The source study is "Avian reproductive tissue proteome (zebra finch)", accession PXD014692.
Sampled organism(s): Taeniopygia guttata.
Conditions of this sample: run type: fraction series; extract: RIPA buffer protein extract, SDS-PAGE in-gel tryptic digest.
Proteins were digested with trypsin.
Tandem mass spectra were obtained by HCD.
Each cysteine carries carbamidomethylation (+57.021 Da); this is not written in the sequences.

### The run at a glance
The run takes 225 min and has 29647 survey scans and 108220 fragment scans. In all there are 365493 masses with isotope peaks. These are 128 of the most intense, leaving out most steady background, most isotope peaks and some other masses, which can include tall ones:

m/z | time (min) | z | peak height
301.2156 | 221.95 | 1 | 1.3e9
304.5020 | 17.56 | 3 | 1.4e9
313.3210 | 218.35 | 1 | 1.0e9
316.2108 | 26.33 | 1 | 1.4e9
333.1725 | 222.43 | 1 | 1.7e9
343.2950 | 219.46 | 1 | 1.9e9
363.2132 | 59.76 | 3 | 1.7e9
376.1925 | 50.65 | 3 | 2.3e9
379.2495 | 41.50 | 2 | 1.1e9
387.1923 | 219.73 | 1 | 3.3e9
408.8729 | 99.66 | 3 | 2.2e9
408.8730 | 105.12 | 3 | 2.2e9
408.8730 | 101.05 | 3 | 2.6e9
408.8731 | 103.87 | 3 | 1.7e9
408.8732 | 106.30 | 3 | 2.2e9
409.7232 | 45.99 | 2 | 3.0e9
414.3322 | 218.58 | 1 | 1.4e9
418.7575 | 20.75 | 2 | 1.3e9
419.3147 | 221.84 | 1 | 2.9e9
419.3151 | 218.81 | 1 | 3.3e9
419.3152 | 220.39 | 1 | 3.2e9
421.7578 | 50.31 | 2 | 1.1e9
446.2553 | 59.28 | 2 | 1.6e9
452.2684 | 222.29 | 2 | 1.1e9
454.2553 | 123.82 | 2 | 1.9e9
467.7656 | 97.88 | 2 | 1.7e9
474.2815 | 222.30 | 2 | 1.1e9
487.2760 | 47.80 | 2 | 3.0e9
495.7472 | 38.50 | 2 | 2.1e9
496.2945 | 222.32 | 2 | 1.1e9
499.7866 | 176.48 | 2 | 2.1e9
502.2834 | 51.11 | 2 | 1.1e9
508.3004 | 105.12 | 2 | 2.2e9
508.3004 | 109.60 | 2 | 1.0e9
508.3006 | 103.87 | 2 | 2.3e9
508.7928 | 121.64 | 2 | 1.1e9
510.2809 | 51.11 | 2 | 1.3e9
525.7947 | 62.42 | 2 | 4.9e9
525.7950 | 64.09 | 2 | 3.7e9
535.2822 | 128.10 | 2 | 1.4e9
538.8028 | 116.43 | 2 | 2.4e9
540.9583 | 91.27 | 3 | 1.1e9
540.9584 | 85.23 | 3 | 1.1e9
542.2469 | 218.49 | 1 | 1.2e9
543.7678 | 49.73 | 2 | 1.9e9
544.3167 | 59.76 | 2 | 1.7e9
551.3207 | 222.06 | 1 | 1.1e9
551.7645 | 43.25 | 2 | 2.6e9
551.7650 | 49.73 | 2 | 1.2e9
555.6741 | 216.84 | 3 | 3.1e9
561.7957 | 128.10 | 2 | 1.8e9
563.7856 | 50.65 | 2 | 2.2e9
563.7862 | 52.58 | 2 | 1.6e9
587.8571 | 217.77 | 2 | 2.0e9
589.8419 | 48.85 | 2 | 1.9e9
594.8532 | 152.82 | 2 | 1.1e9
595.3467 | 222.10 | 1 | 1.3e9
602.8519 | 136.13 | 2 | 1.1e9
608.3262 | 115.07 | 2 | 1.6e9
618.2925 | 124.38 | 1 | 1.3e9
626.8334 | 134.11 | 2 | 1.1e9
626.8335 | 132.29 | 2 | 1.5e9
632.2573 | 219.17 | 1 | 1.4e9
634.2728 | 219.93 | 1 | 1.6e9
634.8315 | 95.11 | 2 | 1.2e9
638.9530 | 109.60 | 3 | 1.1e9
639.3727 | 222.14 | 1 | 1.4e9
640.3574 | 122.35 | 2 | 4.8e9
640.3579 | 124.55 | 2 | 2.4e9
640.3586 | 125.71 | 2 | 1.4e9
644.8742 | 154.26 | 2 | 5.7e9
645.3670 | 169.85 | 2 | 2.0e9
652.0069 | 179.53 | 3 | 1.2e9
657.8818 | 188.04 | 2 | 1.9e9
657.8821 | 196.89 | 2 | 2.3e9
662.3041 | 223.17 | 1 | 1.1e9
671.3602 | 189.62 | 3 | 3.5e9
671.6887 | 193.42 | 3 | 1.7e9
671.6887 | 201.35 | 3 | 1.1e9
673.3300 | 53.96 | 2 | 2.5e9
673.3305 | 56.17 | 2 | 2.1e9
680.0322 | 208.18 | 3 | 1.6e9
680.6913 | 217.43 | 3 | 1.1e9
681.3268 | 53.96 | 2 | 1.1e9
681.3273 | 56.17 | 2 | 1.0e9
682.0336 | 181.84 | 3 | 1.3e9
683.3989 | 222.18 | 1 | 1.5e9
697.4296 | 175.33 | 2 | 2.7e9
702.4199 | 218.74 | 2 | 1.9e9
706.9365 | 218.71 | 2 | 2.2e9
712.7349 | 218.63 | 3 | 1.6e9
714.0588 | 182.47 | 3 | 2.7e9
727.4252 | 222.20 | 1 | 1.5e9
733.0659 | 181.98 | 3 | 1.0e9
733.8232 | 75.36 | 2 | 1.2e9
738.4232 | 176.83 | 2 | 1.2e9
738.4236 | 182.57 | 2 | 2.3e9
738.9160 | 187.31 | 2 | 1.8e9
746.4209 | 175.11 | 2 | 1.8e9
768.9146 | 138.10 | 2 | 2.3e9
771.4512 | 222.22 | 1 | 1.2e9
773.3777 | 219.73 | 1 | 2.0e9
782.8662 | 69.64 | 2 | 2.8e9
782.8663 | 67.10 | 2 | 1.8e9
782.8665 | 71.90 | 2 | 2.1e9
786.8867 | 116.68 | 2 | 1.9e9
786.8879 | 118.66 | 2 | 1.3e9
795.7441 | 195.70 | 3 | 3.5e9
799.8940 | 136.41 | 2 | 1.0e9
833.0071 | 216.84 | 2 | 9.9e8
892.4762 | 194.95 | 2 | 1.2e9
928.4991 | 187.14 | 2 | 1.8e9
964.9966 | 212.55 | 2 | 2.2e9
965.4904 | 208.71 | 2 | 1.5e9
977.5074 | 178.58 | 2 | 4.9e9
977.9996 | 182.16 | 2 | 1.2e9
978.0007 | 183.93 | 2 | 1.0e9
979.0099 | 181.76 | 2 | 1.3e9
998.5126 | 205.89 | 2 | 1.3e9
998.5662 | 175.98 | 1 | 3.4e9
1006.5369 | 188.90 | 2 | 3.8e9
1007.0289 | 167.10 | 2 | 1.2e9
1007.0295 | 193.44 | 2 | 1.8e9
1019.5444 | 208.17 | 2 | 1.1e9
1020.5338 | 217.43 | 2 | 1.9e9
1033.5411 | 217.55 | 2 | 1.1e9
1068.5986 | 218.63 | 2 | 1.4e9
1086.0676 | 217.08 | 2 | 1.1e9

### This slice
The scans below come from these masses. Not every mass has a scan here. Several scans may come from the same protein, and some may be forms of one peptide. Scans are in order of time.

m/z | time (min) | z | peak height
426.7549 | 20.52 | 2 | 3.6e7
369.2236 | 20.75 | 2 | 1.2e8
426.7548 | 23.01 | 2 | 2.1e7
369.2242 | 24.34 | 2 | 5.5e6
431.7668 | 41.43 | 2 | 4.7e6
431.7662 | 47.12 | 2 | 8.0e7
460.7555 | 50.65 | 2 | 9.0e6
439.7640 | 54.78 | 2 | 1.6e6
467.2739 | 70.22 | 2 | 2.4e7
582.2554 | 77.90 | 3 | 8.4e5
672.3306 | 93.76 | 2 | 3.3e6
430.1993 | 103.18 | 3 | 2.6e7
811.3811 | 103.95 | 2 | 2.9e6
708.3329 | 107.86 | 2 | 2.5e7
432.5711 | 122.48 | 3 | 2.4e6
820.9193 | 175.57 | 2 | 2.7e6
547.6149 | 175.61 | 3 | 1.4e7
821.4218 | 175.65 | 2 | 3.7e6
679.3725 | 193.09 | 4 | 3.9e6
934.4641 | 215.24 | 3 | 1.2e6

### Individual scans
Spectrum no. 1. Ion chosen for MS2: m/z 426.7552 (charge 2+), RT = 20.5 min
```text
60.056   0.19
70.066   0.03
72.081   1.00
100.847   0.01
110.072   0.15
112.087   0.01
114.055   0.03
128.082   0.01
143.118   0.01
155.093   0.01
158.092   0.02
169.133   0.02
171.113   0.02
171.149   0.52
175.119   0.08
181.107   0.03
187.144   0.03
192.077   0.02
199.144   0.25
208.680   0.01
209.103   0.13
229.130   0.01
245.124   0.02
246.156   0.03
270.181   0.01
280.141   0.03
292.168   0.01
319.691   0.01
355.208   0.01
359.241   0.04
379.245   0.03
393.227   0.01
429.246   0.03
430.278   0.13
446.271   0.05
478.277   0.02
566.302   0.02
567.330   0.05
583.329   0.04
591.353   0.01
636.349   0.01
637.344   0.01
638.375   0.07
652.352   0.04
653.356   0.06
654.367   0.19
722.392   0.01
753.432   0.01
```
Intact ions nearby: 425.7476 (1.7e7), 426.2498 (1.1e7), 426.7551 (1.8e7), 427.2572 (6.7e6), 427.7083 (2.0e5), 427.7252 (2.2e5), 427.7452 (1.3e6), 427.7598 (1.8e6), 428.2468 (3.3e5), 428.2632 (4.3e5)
Proposed sequence: VVAH(+15.99)ALAR [65%]; or something unlisted [35%]
From: Hemoglobin subunit beta (B5G106) (or a close relative), if the peptide is right
Assigned peaks: 175.119 = y1 +R; 246.156 = y2 +A; 359.241 = y3 +L; 430.278 = y4 +A; 583.329 = y5 +H(+15.99); 292.168 = y5 2+; 654.367 = y6 +A; 753.432 = y7 +V; 199.144 = b2 +VV; 270.181 = b3 +A; 158.092 = y1-NH3; 229.130 = y2-NH3; 566.302 = y5-NH3; 637.344 = y6-NH3; 171.149 = a2; 143.118 = internal VA-CO; 171.113 = internal VA; 72.081 = immonium V; 110.072 = immonium H; 112.087 = immonium R-NH3

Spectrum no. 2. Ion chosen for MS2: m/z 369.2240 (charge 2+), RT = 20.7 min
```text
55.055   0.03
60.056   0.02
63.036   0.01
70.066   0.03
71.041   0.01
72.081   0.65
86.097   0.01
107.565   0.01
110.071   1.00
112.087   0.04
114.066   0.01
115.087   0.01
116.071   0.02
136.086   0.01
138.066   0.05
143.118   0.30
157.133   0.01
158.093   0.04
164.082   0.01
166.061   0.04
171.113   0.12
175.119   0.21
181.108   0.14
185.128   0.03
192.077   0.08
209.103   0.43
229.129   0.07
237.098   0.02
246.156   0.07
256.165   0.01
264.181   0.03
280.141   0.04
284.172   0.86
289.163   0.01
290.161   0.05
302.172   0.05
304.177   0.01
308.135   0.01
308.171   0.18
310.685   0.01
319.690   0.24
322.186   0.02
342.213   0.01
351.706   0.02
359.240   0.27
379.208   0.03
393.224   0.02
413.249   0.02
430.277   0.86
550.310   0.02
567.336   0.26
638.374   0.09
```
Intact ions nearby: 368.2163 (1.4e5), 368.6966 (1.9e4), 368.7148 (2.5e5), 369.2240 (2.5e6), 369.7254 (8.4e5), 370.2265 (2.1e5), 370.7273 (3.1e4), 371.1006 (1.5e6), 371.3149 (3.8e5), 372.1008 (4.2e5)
Proposed sequence: VAHALAR [99%]
From: Hemoglobin subunit beta (B5G106) (or a close relative)
Assigned peaks: 175.119 = y1 +R; 246.156 = y2 +A; 359.240 = y3 +L; 430.277 = y4 +A; 567.336 = y5 +H; 284.172 = y5 2+; 638.374 = y6 +A; 319.690 = y6 2+; 171.113 = b2 +VA; 308.171 = b3 +H; 379.208 = b4 +A; 158.093 = y1-NH3; 229.129 = y2-NH3; 342.213 = y3-NH3; 413.249 = y4-NH3; 550.310 = y5-NH3; 290.161 = b3-H2O; 143.118 = a2; 157.133 = internal AL-CO; 181.108 = internal AH-CO; 185.128 = internal AL; 209.103 = internal AH; 256.165 = internal ALA; 280.141 = internal AHA; 322.186 = internal HAL; 393.224 = internal AHAL; 72.081 = immonium V; 86.097 = immonium L/I; 110.071 = immonium H; 112.087 = immonium R-NH3

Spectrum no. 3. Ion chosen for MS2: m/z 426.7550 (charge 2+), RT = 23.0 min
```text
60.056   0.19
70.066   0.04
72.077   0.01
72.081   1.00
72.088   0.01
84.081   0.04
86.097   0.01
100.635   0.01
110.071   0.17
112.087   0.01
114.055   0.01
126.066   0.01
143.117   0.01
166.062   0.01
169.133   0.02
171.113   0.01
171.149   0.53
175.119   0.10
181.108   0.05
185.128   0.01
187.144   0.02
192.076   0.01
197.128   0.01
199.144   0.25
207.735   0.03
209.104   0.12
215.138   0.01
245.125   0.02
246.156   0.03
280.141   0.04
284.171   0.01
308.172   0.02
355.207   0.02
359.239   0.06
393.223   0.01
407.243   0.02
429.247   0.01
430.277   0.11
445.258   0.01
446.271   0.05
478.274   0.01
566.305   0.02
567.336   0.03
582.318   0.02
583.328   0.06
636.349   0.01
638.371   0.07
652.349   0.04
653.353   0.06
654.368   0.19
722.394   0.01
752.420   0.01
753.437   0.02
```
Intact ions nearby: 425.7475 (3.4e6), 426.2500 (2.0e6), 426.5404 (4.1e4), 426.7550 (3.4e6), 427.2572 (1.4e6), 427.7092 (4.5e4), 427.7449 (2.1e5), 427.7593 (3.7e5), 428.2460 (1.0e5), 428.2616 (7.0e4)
Proposed sequence: VVAH(+15.99)ALAR [45%]; or something unlisted [55%]
From: Hemoglobin subunit beta (B5G106) (or a close relative), if the peptide is right
Assigned peaks: 175.119 = y1 +R; 246.156 = y2 +A; 359.239 = y3 +L; 430.277 = y4 +A; 583.328 = y5 +H(+15.99); 654.368 = y6 +A; 753.437 = y7 +V; 199.144 = b2 +VV; 566.305 = y5-NH3; 171.149 = a2; 143.117 = internal VA-CO; 171.113 = internal VA; 185.128 = internal AL; 72.081 = immonium V; 86.097 = immonium L/I; 110.071 = immonium H; 112.087 = immonium R-NH3

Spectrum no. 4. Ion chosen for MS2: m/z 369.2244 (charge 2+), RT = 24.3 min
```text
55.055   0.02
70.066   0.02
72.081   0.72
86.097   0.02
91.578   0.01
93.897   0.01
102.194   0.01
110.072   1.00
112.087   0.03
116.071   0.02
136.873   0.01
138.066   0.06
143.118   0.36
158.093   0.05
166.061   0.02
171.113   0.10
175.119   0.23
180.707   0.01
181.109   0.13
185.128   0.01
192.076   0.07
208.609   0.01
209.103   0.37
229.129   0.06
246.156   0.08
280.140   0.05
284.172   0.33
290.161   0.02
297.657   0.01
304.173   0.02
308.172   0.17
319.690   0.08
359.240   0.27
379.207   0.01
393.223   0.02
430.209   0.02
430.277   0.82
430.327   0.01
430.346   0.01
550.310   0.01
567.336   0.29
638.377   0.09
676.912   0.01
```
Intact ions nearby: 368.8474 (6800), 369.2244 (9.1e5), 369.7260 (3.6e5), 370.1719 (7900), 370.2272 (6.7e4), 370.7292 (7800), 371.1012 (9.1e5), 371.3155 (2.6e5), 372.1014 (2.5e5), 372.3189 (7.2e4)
The same precursor as scan 2, but 4 min later. The peaks in common include scan 2's y1, y2, y3, y4, y5, y5 2+, y6 and y6 2+.
Proposed sequence: VAHALAR [99%]
From: Hemoglobin subunit beta (B5G106) (or a close relative)
Assigned peaks: 175.119 = y1 +R; 246.156 = y2 +A; 359.240 = y3 +L; 430.277 = y4 +A; 567.336 = y5 +H; 284.172 = y5 2+; 638.377 = y6 +A; 319.690 = y6 2+; 171.113 = b2 +VA; 308.172 = b3 +H; 379.207 = b4 +A; 158.093 = y1-NH3; 229.129 = y2-NH3; 550.310 = y5-NH3; 290.161 = b3-H2O; 143.118 = a2; 181.109 = internal AH-CO; 185.128 = internal AL; 209.103 = internal AH; 280.140 = internal AHA; 393.223 = internal AHAL; 72.081 = immonium V; 86.097 = immonium L/I; 110.072 = immonium H; 112.087 = immonium R-NH3

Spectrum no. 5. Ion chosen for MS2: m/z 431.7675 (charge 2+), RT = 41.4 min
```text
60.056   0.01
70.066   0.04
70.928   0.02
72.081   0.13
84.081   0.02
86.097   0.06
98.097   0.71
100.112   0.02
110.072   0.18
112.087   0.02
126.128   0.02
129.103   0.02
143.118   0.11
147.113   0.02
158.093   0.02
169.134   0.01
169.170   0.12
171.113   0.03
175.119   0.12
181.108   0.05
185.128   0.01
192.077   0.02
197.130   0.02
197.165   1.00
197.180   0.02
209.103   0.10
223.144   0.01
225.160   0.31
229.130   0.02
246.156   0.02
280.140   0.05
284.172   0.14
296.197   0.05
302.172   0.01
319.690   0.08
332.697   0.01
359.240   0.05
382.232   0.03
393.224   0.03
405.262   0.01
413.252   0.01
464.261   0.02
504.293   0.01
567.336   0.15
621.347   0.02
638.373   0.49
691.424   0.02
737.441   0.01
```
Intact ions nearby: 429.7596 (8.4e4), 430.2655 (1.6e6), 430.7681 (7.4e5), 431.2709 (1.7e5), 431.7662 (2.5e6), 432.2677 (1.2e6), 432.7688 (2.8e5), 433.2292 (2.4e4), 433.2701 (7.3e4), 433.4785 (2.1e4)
Against scan 4, the neutral mass is about 125.09 Da heavier. Recurring here: scan 4's y1, y2, y3, y5, y5 2+, y6 and y6 2+. Shifted by that mass: that scan's b2 to 296.197 (b3 here), b4 to 504.293 (b5 here).
Proposed sequence: (+26.02)-VVAHALAR [85%]; or something unlisted [15%]
From: Hemoglobin subunit beta (B5G106) (or a close relative)
Assigned peaks: 175.119 = y1 +R; 246.156 = y2 +A; 359.240 = y3 +L; 567.336 = y5 +HA; 284.172 = y5 2+; 638.373 = y6 +A; 319.690 = y6 2+; 737.441 = y7 +V; 225.160 = b2 +(+26.02)-VV; 296.197 = b3 +A; 504.293 = b5 +HA; 158.093 = y1-NH3; 229.130 = y2-NH3; 413.252 = y4-NH3; 621.347 = y6-NH3; 98.097 = a1; 197.165 = a2; 143.118 = internal VA-CO; 171.113 = internal VA; 181.108 = internal AH-CO; 185.128 = internal AL; 209.103 = internal AH; 280.140 = internal AHA; 393.224 = internal AHAL; 72.081 = immonium V; 86.097 = immonium L/I; 110.072 = immonium H; 112.087 = immonium R-NH3

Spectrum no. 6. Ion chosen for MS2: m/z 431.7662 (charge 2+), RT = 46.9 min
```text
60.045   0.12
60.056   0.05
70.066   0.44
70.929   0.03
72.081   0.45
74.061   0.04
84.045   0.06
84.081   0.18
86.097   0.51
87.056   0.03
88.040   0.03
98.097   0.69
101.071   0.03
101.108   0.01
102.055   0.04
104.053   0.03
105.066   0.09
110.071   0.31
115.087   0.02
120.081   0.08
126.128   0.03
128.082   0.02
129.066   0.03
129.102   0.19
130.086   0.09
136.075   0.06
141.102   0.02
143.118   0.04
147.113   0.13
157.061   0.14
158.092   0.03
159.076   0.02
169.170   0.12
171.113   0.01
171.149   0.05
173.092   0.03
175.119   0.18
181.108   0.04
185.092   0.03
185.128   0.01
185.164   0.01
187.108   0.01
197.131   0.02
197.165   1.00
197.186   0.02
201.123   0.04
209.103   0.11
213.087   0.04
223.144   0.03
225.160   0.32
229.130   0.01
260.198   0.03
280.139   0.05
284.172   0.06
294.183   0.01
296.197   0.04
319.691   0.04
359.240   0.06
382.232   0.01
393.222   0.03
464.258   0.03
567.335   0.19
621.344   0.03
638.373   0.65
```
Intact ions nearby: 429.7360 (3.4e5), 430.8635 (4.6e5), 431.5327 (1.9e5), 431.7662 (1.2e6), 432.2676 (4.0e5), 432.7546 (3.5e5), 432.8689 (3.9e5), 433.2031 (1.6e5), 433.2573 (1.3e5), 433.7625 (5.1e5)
Proposed sequence: (+26.02)-VVAHALAR [45%]; or something unlisted [55%]
From: Hemoglobin subunit beta (B5G106) (or a close relative), if the peptide is right
Assigned peaks: 175.119 = y1 +R; 359.240 = y3 +LA; 567.335 = y5 +HA; 284.172 = y5 2+; 638.373 = y6 +A; 319.691 = y6 2+; 225.160 = b2 +(+26.02)-VV; 296.197 = b3 +A; 158.092 = y1-NH3; 229.130 = y2-NH3; 621.344 = y6-NH3; 98.097 = a1; 197.165 = a2; 143.118 = internal VA-CO; 171.113 = internal VA; 181.108 = internal AH-CO; 185.128 = internal AL; 209.103 = internal AH; 280.139 = internal AHA; 393.222 = internal AHAL; 72.081 = immonium V; 86.097 = immonium L/I; 110.071 = immonium H

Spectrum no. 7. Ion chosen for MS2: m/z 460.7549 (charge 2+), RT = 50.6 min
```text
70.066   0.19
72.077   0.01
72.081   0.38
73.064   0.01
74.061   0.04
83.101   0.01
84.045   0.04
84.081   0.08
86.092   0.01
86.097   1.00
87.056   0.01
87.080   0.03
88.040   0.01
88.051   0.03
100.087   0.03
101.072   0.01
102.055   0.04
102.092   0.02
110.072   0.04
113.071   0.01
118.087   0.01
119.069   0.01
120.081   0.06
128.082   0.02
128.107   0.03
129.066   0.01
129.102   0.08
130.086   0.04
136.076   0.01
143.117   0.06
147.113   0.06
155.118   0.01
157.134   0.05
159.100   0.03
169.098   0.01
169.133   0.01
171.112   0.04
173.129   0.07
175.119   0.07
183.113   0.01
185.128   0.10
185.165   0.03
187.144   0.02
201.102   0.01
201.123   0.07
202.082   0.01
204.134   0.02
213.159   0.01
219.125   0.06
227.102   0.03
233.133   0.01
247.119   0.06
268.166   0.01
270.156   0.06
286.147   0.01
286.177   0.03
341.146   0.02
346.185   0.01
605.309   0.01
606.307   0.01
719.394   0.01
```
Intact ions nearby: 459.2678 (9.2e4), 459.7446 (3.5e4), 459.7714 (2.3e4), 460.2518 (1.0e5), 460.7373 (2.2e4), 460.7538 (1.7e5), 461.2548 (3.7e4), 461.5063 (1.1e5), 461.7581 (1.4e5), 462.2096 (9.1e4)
Proposed sequence: no reliable match

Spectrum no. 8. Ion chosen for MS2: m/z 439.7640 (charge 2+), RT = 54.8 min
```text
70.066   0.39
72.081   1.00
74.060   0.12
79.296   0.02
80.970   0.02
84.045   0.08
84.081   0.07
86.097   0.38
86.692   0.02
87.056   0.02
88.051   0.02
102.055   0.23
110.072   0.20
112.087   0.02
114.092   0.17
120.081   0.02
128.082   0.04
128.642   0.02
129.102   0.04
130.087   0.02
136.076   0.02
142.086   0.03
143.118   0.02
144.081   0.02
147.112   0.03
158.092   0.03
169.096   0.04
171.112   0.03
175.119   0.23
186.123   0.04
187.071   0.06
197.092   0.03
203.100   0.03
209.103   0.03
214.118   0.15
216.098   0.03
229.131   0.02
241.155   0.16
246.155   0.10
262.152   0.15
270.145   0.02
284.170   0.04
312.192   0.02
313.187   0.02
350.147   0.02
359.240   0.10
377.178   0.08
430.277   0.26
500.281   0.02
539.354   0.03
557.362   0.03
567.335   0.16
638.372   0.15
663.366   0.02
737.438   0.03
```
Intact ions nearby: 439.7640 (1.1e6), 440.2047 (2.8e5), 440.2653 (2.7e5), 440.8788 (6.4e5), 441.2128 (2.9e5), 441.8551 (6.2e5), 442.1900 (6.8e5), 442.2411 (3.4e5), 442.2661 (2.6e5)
Compared with scan 5, this peptide measures about 15.99 Da heavier. The peaks in common include scan 5's y1, y2, y3, y5, y5 2+, y6 and y7. Moved by the same mass: scan 5's b2 to 241.155, b3 to 312.192.
Proposed sequence: (+42.01)-VVAHALAR [90%]
From: Hemoglobin subunit beta (B5G106) (or a close relative)
Assigned peaks: 175.119 = y1 +R; 246.155 = y2 +A; 359.240 = y3 +L; 430.277 = y4 +A; 567.335 = y5 +H; 284.170 = y5 2+; 638.372 = y6 +A; 737.438 = y7 +V; 142.086 = b1 +(+42.01)-V; 241.155 = b2 +V; 312.192 = b3 +A; 158.092 = y1-NH3; 229.131 = y2-NH3; 114.092 = a1; 143.118 = internal VA-CO; 171.112 = internal VA; 209.103 = internal AH; 72.081 = immonium V; 86.097 = immonium L/I; 110.072 = immonium H; 112.087 = immonium R-NH3

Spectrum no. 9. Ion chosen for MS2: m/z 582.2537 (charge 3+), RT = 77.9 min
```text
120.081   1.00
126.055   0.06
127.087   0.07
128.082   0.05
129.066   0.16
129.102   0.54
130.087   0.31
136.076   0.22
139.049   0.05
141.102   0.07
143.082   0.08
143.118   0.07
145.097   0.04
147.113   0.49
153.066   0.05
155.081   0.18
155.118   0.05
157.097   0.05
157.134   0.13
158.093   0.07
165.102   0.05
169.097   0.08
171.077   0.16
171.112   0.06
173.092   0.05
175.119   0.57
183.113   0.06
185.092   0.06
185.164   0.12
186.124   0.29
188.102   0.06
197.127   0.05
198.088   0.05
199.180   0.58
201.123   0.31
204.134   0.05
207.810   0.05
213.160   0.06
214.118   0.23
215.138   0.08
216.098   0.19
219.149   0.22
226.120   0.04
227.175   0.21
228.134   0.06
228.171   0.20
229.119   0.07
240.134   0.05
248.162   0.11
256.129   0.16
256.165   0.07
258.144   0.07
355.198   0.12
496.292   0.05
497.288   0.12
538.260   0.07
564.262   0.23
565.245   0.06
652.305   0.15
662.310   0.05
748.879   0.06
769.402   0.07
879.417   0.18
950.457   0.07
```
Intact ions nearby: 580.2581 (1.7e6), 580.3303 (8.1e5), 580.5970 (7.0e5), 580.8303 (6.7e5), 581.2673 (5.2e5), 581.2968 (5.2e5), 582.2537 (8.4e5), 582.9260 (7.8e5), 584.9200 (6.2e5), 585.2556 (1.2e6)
Proposed sequence: unassigned

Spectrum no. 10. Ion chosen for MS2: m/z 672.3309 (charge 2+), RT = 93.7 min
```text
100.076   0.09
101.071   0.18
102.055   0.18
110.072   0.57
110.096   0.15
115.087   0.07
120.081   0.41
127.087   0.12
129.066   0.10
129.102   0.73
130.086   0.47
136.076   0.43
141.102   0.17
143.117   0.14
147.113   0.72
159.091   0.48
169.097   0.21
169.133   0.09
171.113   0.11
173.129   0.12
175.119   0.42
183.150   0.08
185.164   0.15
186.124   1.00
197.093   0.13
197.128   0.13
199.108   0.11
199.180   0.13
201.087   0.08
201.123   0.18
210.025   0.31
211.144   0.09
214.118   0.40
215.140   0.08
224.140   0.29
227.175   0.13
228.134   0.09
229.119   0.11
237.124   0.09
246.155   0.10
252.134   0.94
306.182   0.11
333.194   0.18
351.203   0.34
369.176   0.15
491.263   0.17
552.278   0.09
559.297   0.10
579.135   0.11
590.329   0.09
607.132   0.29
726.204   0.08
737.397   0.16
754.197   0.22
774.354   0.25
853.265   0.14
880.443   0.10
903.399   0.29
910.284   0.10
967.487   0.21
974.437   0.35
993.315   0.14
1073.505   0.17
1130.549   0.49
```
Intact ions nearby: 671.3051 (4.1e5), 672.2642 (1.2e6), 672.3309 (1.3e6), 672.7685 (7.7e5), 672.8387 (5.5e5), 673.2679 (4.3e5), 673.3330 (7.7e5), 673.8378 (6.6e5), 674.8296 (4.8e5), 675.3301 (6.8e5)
Proposed sequence: NVYSTNLFTER [99%]
From: Arylsulfatase B (ARSB, H0Z063)
Assigned peaks: 175.119 = y1 +R; 552.278 = y4 +FTE; 967.487 = y8; 1130.549 = y9 +Y; 214.118 = b2 +NV; 197.093 = b2-NH3; 186.124 = a2; 102.055 = immonium E; 120.081 = immonium F; 136.076 = immonium Y

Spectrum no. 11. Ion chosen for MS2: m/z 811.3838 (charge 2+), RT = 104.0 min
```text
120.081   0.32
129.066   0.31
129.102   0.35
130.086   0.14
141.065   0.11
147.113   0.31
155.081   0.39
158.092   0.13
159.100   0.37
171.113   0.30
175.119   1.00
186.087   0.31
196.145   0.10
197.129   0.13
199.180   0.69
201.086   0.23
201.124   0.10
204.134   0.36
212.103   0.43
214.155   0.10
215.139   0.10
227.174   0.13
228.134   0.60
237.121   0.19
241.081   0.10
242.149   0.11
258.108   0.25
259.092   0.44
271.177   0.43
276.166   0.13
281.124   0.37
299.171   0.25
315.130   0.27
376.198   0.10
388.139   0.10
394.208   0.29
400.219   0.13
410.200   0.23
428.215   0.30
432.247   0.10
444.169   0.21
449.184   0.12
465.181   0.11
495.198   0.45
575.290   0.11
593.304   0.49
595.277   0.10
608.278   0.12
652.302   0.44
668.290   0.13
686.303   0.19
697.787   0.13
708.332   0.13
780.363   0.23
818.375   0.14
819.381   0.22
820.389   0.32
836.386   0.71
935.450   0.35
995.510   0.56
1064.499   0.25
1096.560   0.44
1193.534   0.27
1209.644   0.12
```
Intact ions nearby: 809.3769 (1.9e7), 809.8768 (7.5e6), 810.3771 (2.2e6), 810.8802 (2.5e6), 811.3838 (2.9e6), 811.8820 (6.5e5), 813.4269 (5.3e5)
Proposed sequence: no confident match

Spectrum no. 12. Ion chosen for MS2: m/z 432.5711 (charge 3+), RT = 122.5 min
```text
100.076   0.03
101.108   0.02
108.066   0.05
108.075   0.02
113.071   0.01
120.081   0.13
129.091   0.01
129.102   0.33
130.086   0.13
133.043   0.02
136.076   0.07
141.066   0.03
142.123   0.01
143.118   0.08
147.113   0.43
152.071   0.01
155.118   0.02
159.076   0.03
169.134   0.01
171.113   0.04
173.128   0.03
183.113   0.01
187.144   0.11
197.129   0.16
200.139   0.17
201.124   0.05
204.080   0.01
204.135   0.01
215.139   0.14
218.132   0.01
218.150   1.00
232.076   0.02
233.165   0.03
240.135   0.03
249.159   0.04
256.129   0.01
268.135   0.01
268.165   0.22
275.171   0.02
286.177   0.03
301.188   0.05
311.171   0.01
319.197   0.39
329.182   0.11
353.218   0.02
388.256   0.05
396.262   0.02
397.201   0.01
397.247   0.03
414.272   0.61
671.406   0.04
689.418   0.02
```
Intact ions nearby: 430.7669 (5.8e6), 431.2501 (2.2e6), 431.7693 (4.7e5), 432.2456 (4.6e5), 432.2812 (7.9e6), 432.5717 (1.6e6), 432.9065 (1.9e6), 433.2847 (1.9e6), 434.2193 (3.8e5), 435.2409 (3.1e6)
Proposed sequence: not identified

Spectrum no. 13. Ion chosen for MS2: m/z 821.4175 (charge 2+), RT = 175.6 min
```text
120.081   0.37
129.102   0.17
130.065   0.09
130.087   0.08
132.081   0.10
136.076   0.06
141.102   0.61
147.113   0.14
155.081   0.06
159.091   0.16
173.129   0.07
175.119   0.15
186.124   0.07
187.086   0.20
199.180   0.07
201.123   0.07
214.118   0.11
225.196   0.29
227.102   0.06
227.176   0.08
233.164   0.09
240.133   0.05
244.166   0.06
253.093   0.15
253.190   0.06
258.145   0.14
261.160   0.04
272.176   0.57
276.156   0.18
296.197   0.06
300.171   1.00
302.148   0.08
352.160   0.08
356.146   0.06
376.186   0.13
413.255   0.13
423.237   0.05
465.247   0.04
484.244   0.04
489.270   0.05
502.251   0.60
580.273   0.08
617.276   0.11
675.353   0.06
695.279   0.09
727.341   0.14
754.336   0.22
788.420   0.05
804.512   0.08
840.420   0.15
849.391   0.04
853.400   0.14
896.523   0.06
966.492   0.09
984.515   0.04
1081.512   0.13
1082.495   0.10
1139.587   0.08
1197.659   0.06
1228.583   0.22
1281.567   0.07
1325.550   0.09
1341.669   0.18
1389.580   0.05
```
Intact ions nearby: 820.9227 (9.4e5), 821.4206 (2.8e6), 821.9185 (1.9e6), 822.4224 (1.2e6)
Proposed sequence: LWLFDIVHDPEEK via the M+1 peak [99%]
From: Arylsulfatase B (ARSB, H0Z063)
Assigned peaks: 147.113 = y1 +K; 276.156 = y2 +E; 502.251 = y4 +PE; 617.276 = y5 +D; 754.336 = y6 +H; 853.400 = y7 +V; 966.492 = y8 +I; 1081.512 = y9 +D; 1228.583 = y10 +F; 1341.669 = y11 +L; 300.171 = b2 +LW; 413.255 = b3 +L; 675.353 = b5 +FD; 1139.587 = b9; 129.102 = y1-H2O; 130.087 = y1-NH3; 258.145 = y2-H2O; 484.244 = y4-H2O; 272.176 = a2; 227.102 = internal PE; 233.164 = internal LF-CO; 253.093 = internal HD; 261.160 = internal LF; 352.160 = internal VHD; 356.146 = internal PEE; 376.186 = internal LFD; 465.247 = internal DIVH; 489.270 = internal LFDI; 120.081 = immonium F; 159.091 = immonium W

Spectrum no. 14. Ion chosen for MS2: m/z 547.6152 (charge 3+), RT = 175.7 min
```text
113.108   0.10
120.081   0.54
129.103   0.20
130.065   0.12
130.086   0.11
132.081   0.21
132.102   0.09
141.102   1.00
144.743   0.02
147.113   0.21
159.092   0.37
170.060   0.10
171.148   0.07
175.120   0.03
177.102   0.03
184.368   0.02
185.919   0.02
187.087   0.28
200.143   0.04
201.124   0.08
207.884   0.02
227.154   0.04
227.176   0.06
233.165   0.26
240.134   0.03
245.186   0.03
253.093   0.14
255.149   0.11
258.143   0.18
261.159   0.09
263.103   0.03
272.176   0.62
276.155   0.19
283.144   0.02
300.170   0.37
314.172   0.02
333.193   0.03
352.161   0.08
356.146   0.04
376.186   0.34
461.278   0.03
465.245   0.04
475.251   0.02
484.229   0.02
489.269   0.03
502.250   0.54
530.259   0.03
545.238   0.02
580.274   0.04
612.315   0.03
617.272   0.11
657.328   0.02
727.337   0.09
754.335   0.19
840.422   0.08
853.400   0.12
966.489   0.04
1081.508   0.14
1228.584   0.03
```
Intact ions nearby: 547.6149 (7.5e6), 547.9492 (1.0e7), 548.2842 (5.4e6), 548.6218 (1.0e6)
Proposed sequence: LWLFDIVHDPEEK [98%]
From: Arylsulfatase B (ARSB, H0Z063)
Assigned peaks: 147.113 = y1 +K; 276.155 = y2 +E; 502.250 = y4 +PE; 617.272 = y5 +D; 754.335 = y6 +H; 853.400 = y7 +V; 966.489 = y8 +I; 1081.508 = y9 +D; 1228.584 = y10 +F; 300.170 = b2 +LW; 129.103 = y1-H2O; 130.086 = y1-NH3; 258.143 = y2-H2O; 272.176 = a2; 233.165 = internal LF-CO; 253.093 = internal HD; 261.159 = internal LF; 263.103 = internal FD; 352.161 = internal VHD; 356.146 = internal PEE; 376.186 = internal LFD; 465.245 = internal DIVH; 475.251 = internal FDIV; 489.269 = internal LFDI; 120.081 = immonium F; 159.092 = immonium W

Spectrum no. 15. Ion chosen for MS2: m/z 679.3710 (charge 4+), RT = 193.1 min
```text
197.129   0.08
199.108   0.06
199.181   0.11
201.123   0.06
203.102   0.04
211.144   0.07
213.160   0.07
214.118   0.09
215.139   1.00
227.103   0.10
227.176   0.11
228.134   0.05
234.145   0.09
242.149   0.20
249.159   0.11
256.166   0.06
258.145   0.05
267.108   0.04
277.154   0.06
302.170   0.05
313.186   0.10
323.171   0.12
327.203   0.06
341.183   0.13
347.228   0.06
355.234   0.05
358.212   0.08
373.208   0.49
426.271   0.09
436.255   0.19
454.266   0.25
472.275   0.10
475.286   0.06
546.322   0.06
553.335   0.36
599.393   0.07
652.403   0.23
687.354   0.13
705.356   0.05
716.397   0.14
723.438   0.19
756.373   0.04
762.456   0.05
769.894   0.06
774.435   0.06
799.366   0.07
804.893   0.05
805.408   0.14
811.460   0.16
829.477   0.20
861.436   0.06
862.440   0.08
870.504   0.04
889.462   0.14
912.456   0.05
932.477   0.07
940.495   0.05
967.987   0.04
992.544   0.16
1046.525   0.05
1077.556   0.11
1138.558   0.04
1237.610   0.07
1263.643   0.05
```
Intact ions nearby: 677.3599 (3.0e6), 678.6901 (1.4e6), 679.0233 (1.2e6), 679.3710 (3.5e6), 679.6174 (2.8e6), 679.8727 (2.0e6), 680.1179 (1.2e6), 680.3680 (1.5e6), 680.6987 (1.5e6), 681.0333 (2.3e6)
Proposed sequence: TEKPLFLYLAFQSVHEPLEVPEK [90%]
From: Arylsulfatase B (ARSB, H0Z063)
Assigned peaks: 373.208 = y3 +PEK; 472.275 = y4 +V; 811.460 = y7 +PLE; 940.495 = y8 +E; 1077.556 = y9 +H; 1263.643 = y11 +SV; 769.894 = y13 2+ +FQ; 805.408 = y14 2+ +A; 716.397 = b6; 829.477 = b7 +L; 992.544 = b8 +Y; 258.145 = y2-H2O; 454.266 = y4-H2O; 687.354 = y12-H2O 2+; 341.183 = b3-H2O; 203.102 = a2; 358.212 = internal PLF

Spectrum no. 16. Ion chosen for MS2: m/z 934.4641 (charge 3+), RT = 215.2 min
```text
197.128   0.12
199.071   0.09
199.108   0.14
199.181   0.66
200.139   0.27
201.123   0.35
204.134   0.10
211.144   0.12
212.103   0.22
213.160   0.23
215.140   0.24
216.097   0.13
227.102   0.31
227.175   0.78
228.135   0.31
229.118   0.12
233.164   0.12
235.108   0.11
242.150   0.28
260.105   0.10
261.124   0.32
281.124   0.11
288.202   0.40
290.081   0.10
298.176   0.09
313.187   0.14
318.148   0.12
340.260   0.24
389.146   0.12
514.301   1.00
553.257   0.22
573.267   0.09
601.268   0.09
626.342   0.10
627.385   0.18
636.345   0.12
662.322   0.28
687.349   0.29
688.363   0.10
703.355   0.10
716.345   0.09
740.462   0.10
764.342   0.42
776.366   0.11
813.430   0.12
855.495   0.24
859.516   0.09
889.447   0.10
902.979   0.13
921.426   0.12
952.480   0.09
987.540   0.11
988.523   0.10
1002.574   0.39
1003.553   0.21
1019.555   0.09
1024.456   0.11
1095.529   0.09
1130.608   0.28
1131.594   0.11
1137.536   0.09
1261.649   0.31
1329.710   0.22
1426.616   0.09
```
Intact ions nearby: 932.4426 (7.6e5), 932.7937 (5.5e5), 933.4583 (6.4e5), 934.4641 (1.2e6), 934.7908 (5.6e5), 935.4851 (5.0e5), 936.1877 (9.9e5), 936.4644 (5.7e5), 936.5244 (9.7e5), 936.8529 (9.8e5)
Proposed sequence: AHASAYYPYLCEIMQFDLIPELR via the M+1 peak [90%]
From: ARF guanine nucleotide exchange factor 2 (ARFGEF2, A0A674HTQ3)
Assigned peaks: 288.202 = y2 +LR; 514.301 = y4 +PE; 627.385 = y5 +I; 740.462 = y6 +L; 855.495 = y7 +D; 1002.574 = y8 +F; 1130.608 = y9 +Q; 1261.649 = y10 +M; 601.268 = b6; 764.342 = b7 +Y; 1024.456 = b9 +PY; 1137.536 = b10 +L; 1426.616 = b12 +CE; 776.366 = internal PYLCEI

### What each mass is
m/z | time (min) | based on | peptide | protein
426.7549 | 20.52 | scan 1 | VVAH(+15.99)ALAR (uncertain) | Hemoglobin subunit beta (B5G106) (or a close relative), if the peptide is right
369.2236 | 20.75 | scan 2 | VAHALAR | Hemoglobin subunit beta (B5G106) (or a close relative)
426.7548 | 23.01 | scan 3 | VVAH(+15.99)ALAR (only a guess) | Hemoglobin subunit beta (B5G106) (or a close relative), if the peptide is right
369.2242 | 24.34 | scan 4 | VAHALAR | Hemoglobin subunit beta (B5G106) (or a close relative)
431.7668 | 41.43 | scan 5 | (+26.02)-VVAHALAR | Hemoglobin subunit beta (B5G106) (or a close relative)
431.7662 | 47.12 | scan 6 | (+26.02)-VVAHALAR (only a guess) | Hemoglobin subunit beta (B5G106) (or a close relative), if the peptide is right
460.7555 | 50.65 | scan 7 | unlabelled | -
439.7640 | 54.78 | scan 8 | (+42.01)-VVAHALAR | Hemoglobin subunit beta (B5G106) (or a close relative)
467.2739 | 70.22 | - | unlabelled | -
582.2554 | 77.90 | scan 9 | unlabelled | -
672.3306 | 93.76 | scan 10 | NVYSTNLFTER | ARSB
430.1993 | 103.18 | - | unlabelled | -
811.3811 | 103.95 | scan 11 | unlabelled | -
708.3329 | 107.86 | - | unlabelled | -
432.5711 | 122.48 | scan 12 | unlabelled | -
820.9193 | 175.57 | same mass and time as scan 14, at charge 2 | LWLFDIVHDPEEK | ARSB
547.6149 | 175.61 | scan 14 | LWLFDIVHDPEEK | ARSB
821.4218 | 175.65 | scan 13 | LWLFDIVHDPEEK via the M+1 peak | ARSB
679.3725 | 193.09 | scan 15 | TEKPLFLYLAFQSVHEPLEVPEK | ARSB
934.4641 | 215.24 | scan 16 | AHASAYYPYLCEIMQFDLIPELR via the M+1 peak | ARFGEF2

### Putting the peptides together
- Scans 2, 4, 5 and 8: 2 peptides of Hemoglobin subunit beta (B5G106). These scans cover residues 137-144 of its 147 residues. Scans 1, 3 and 6 may belong here too.
- Scans 10, 13, 14 and 15: 3 peptides of Arylsulfatase B (ARSB, H0Z063). These scans cover residues 200-210, 220-242 and 466-478 of its 527 residues.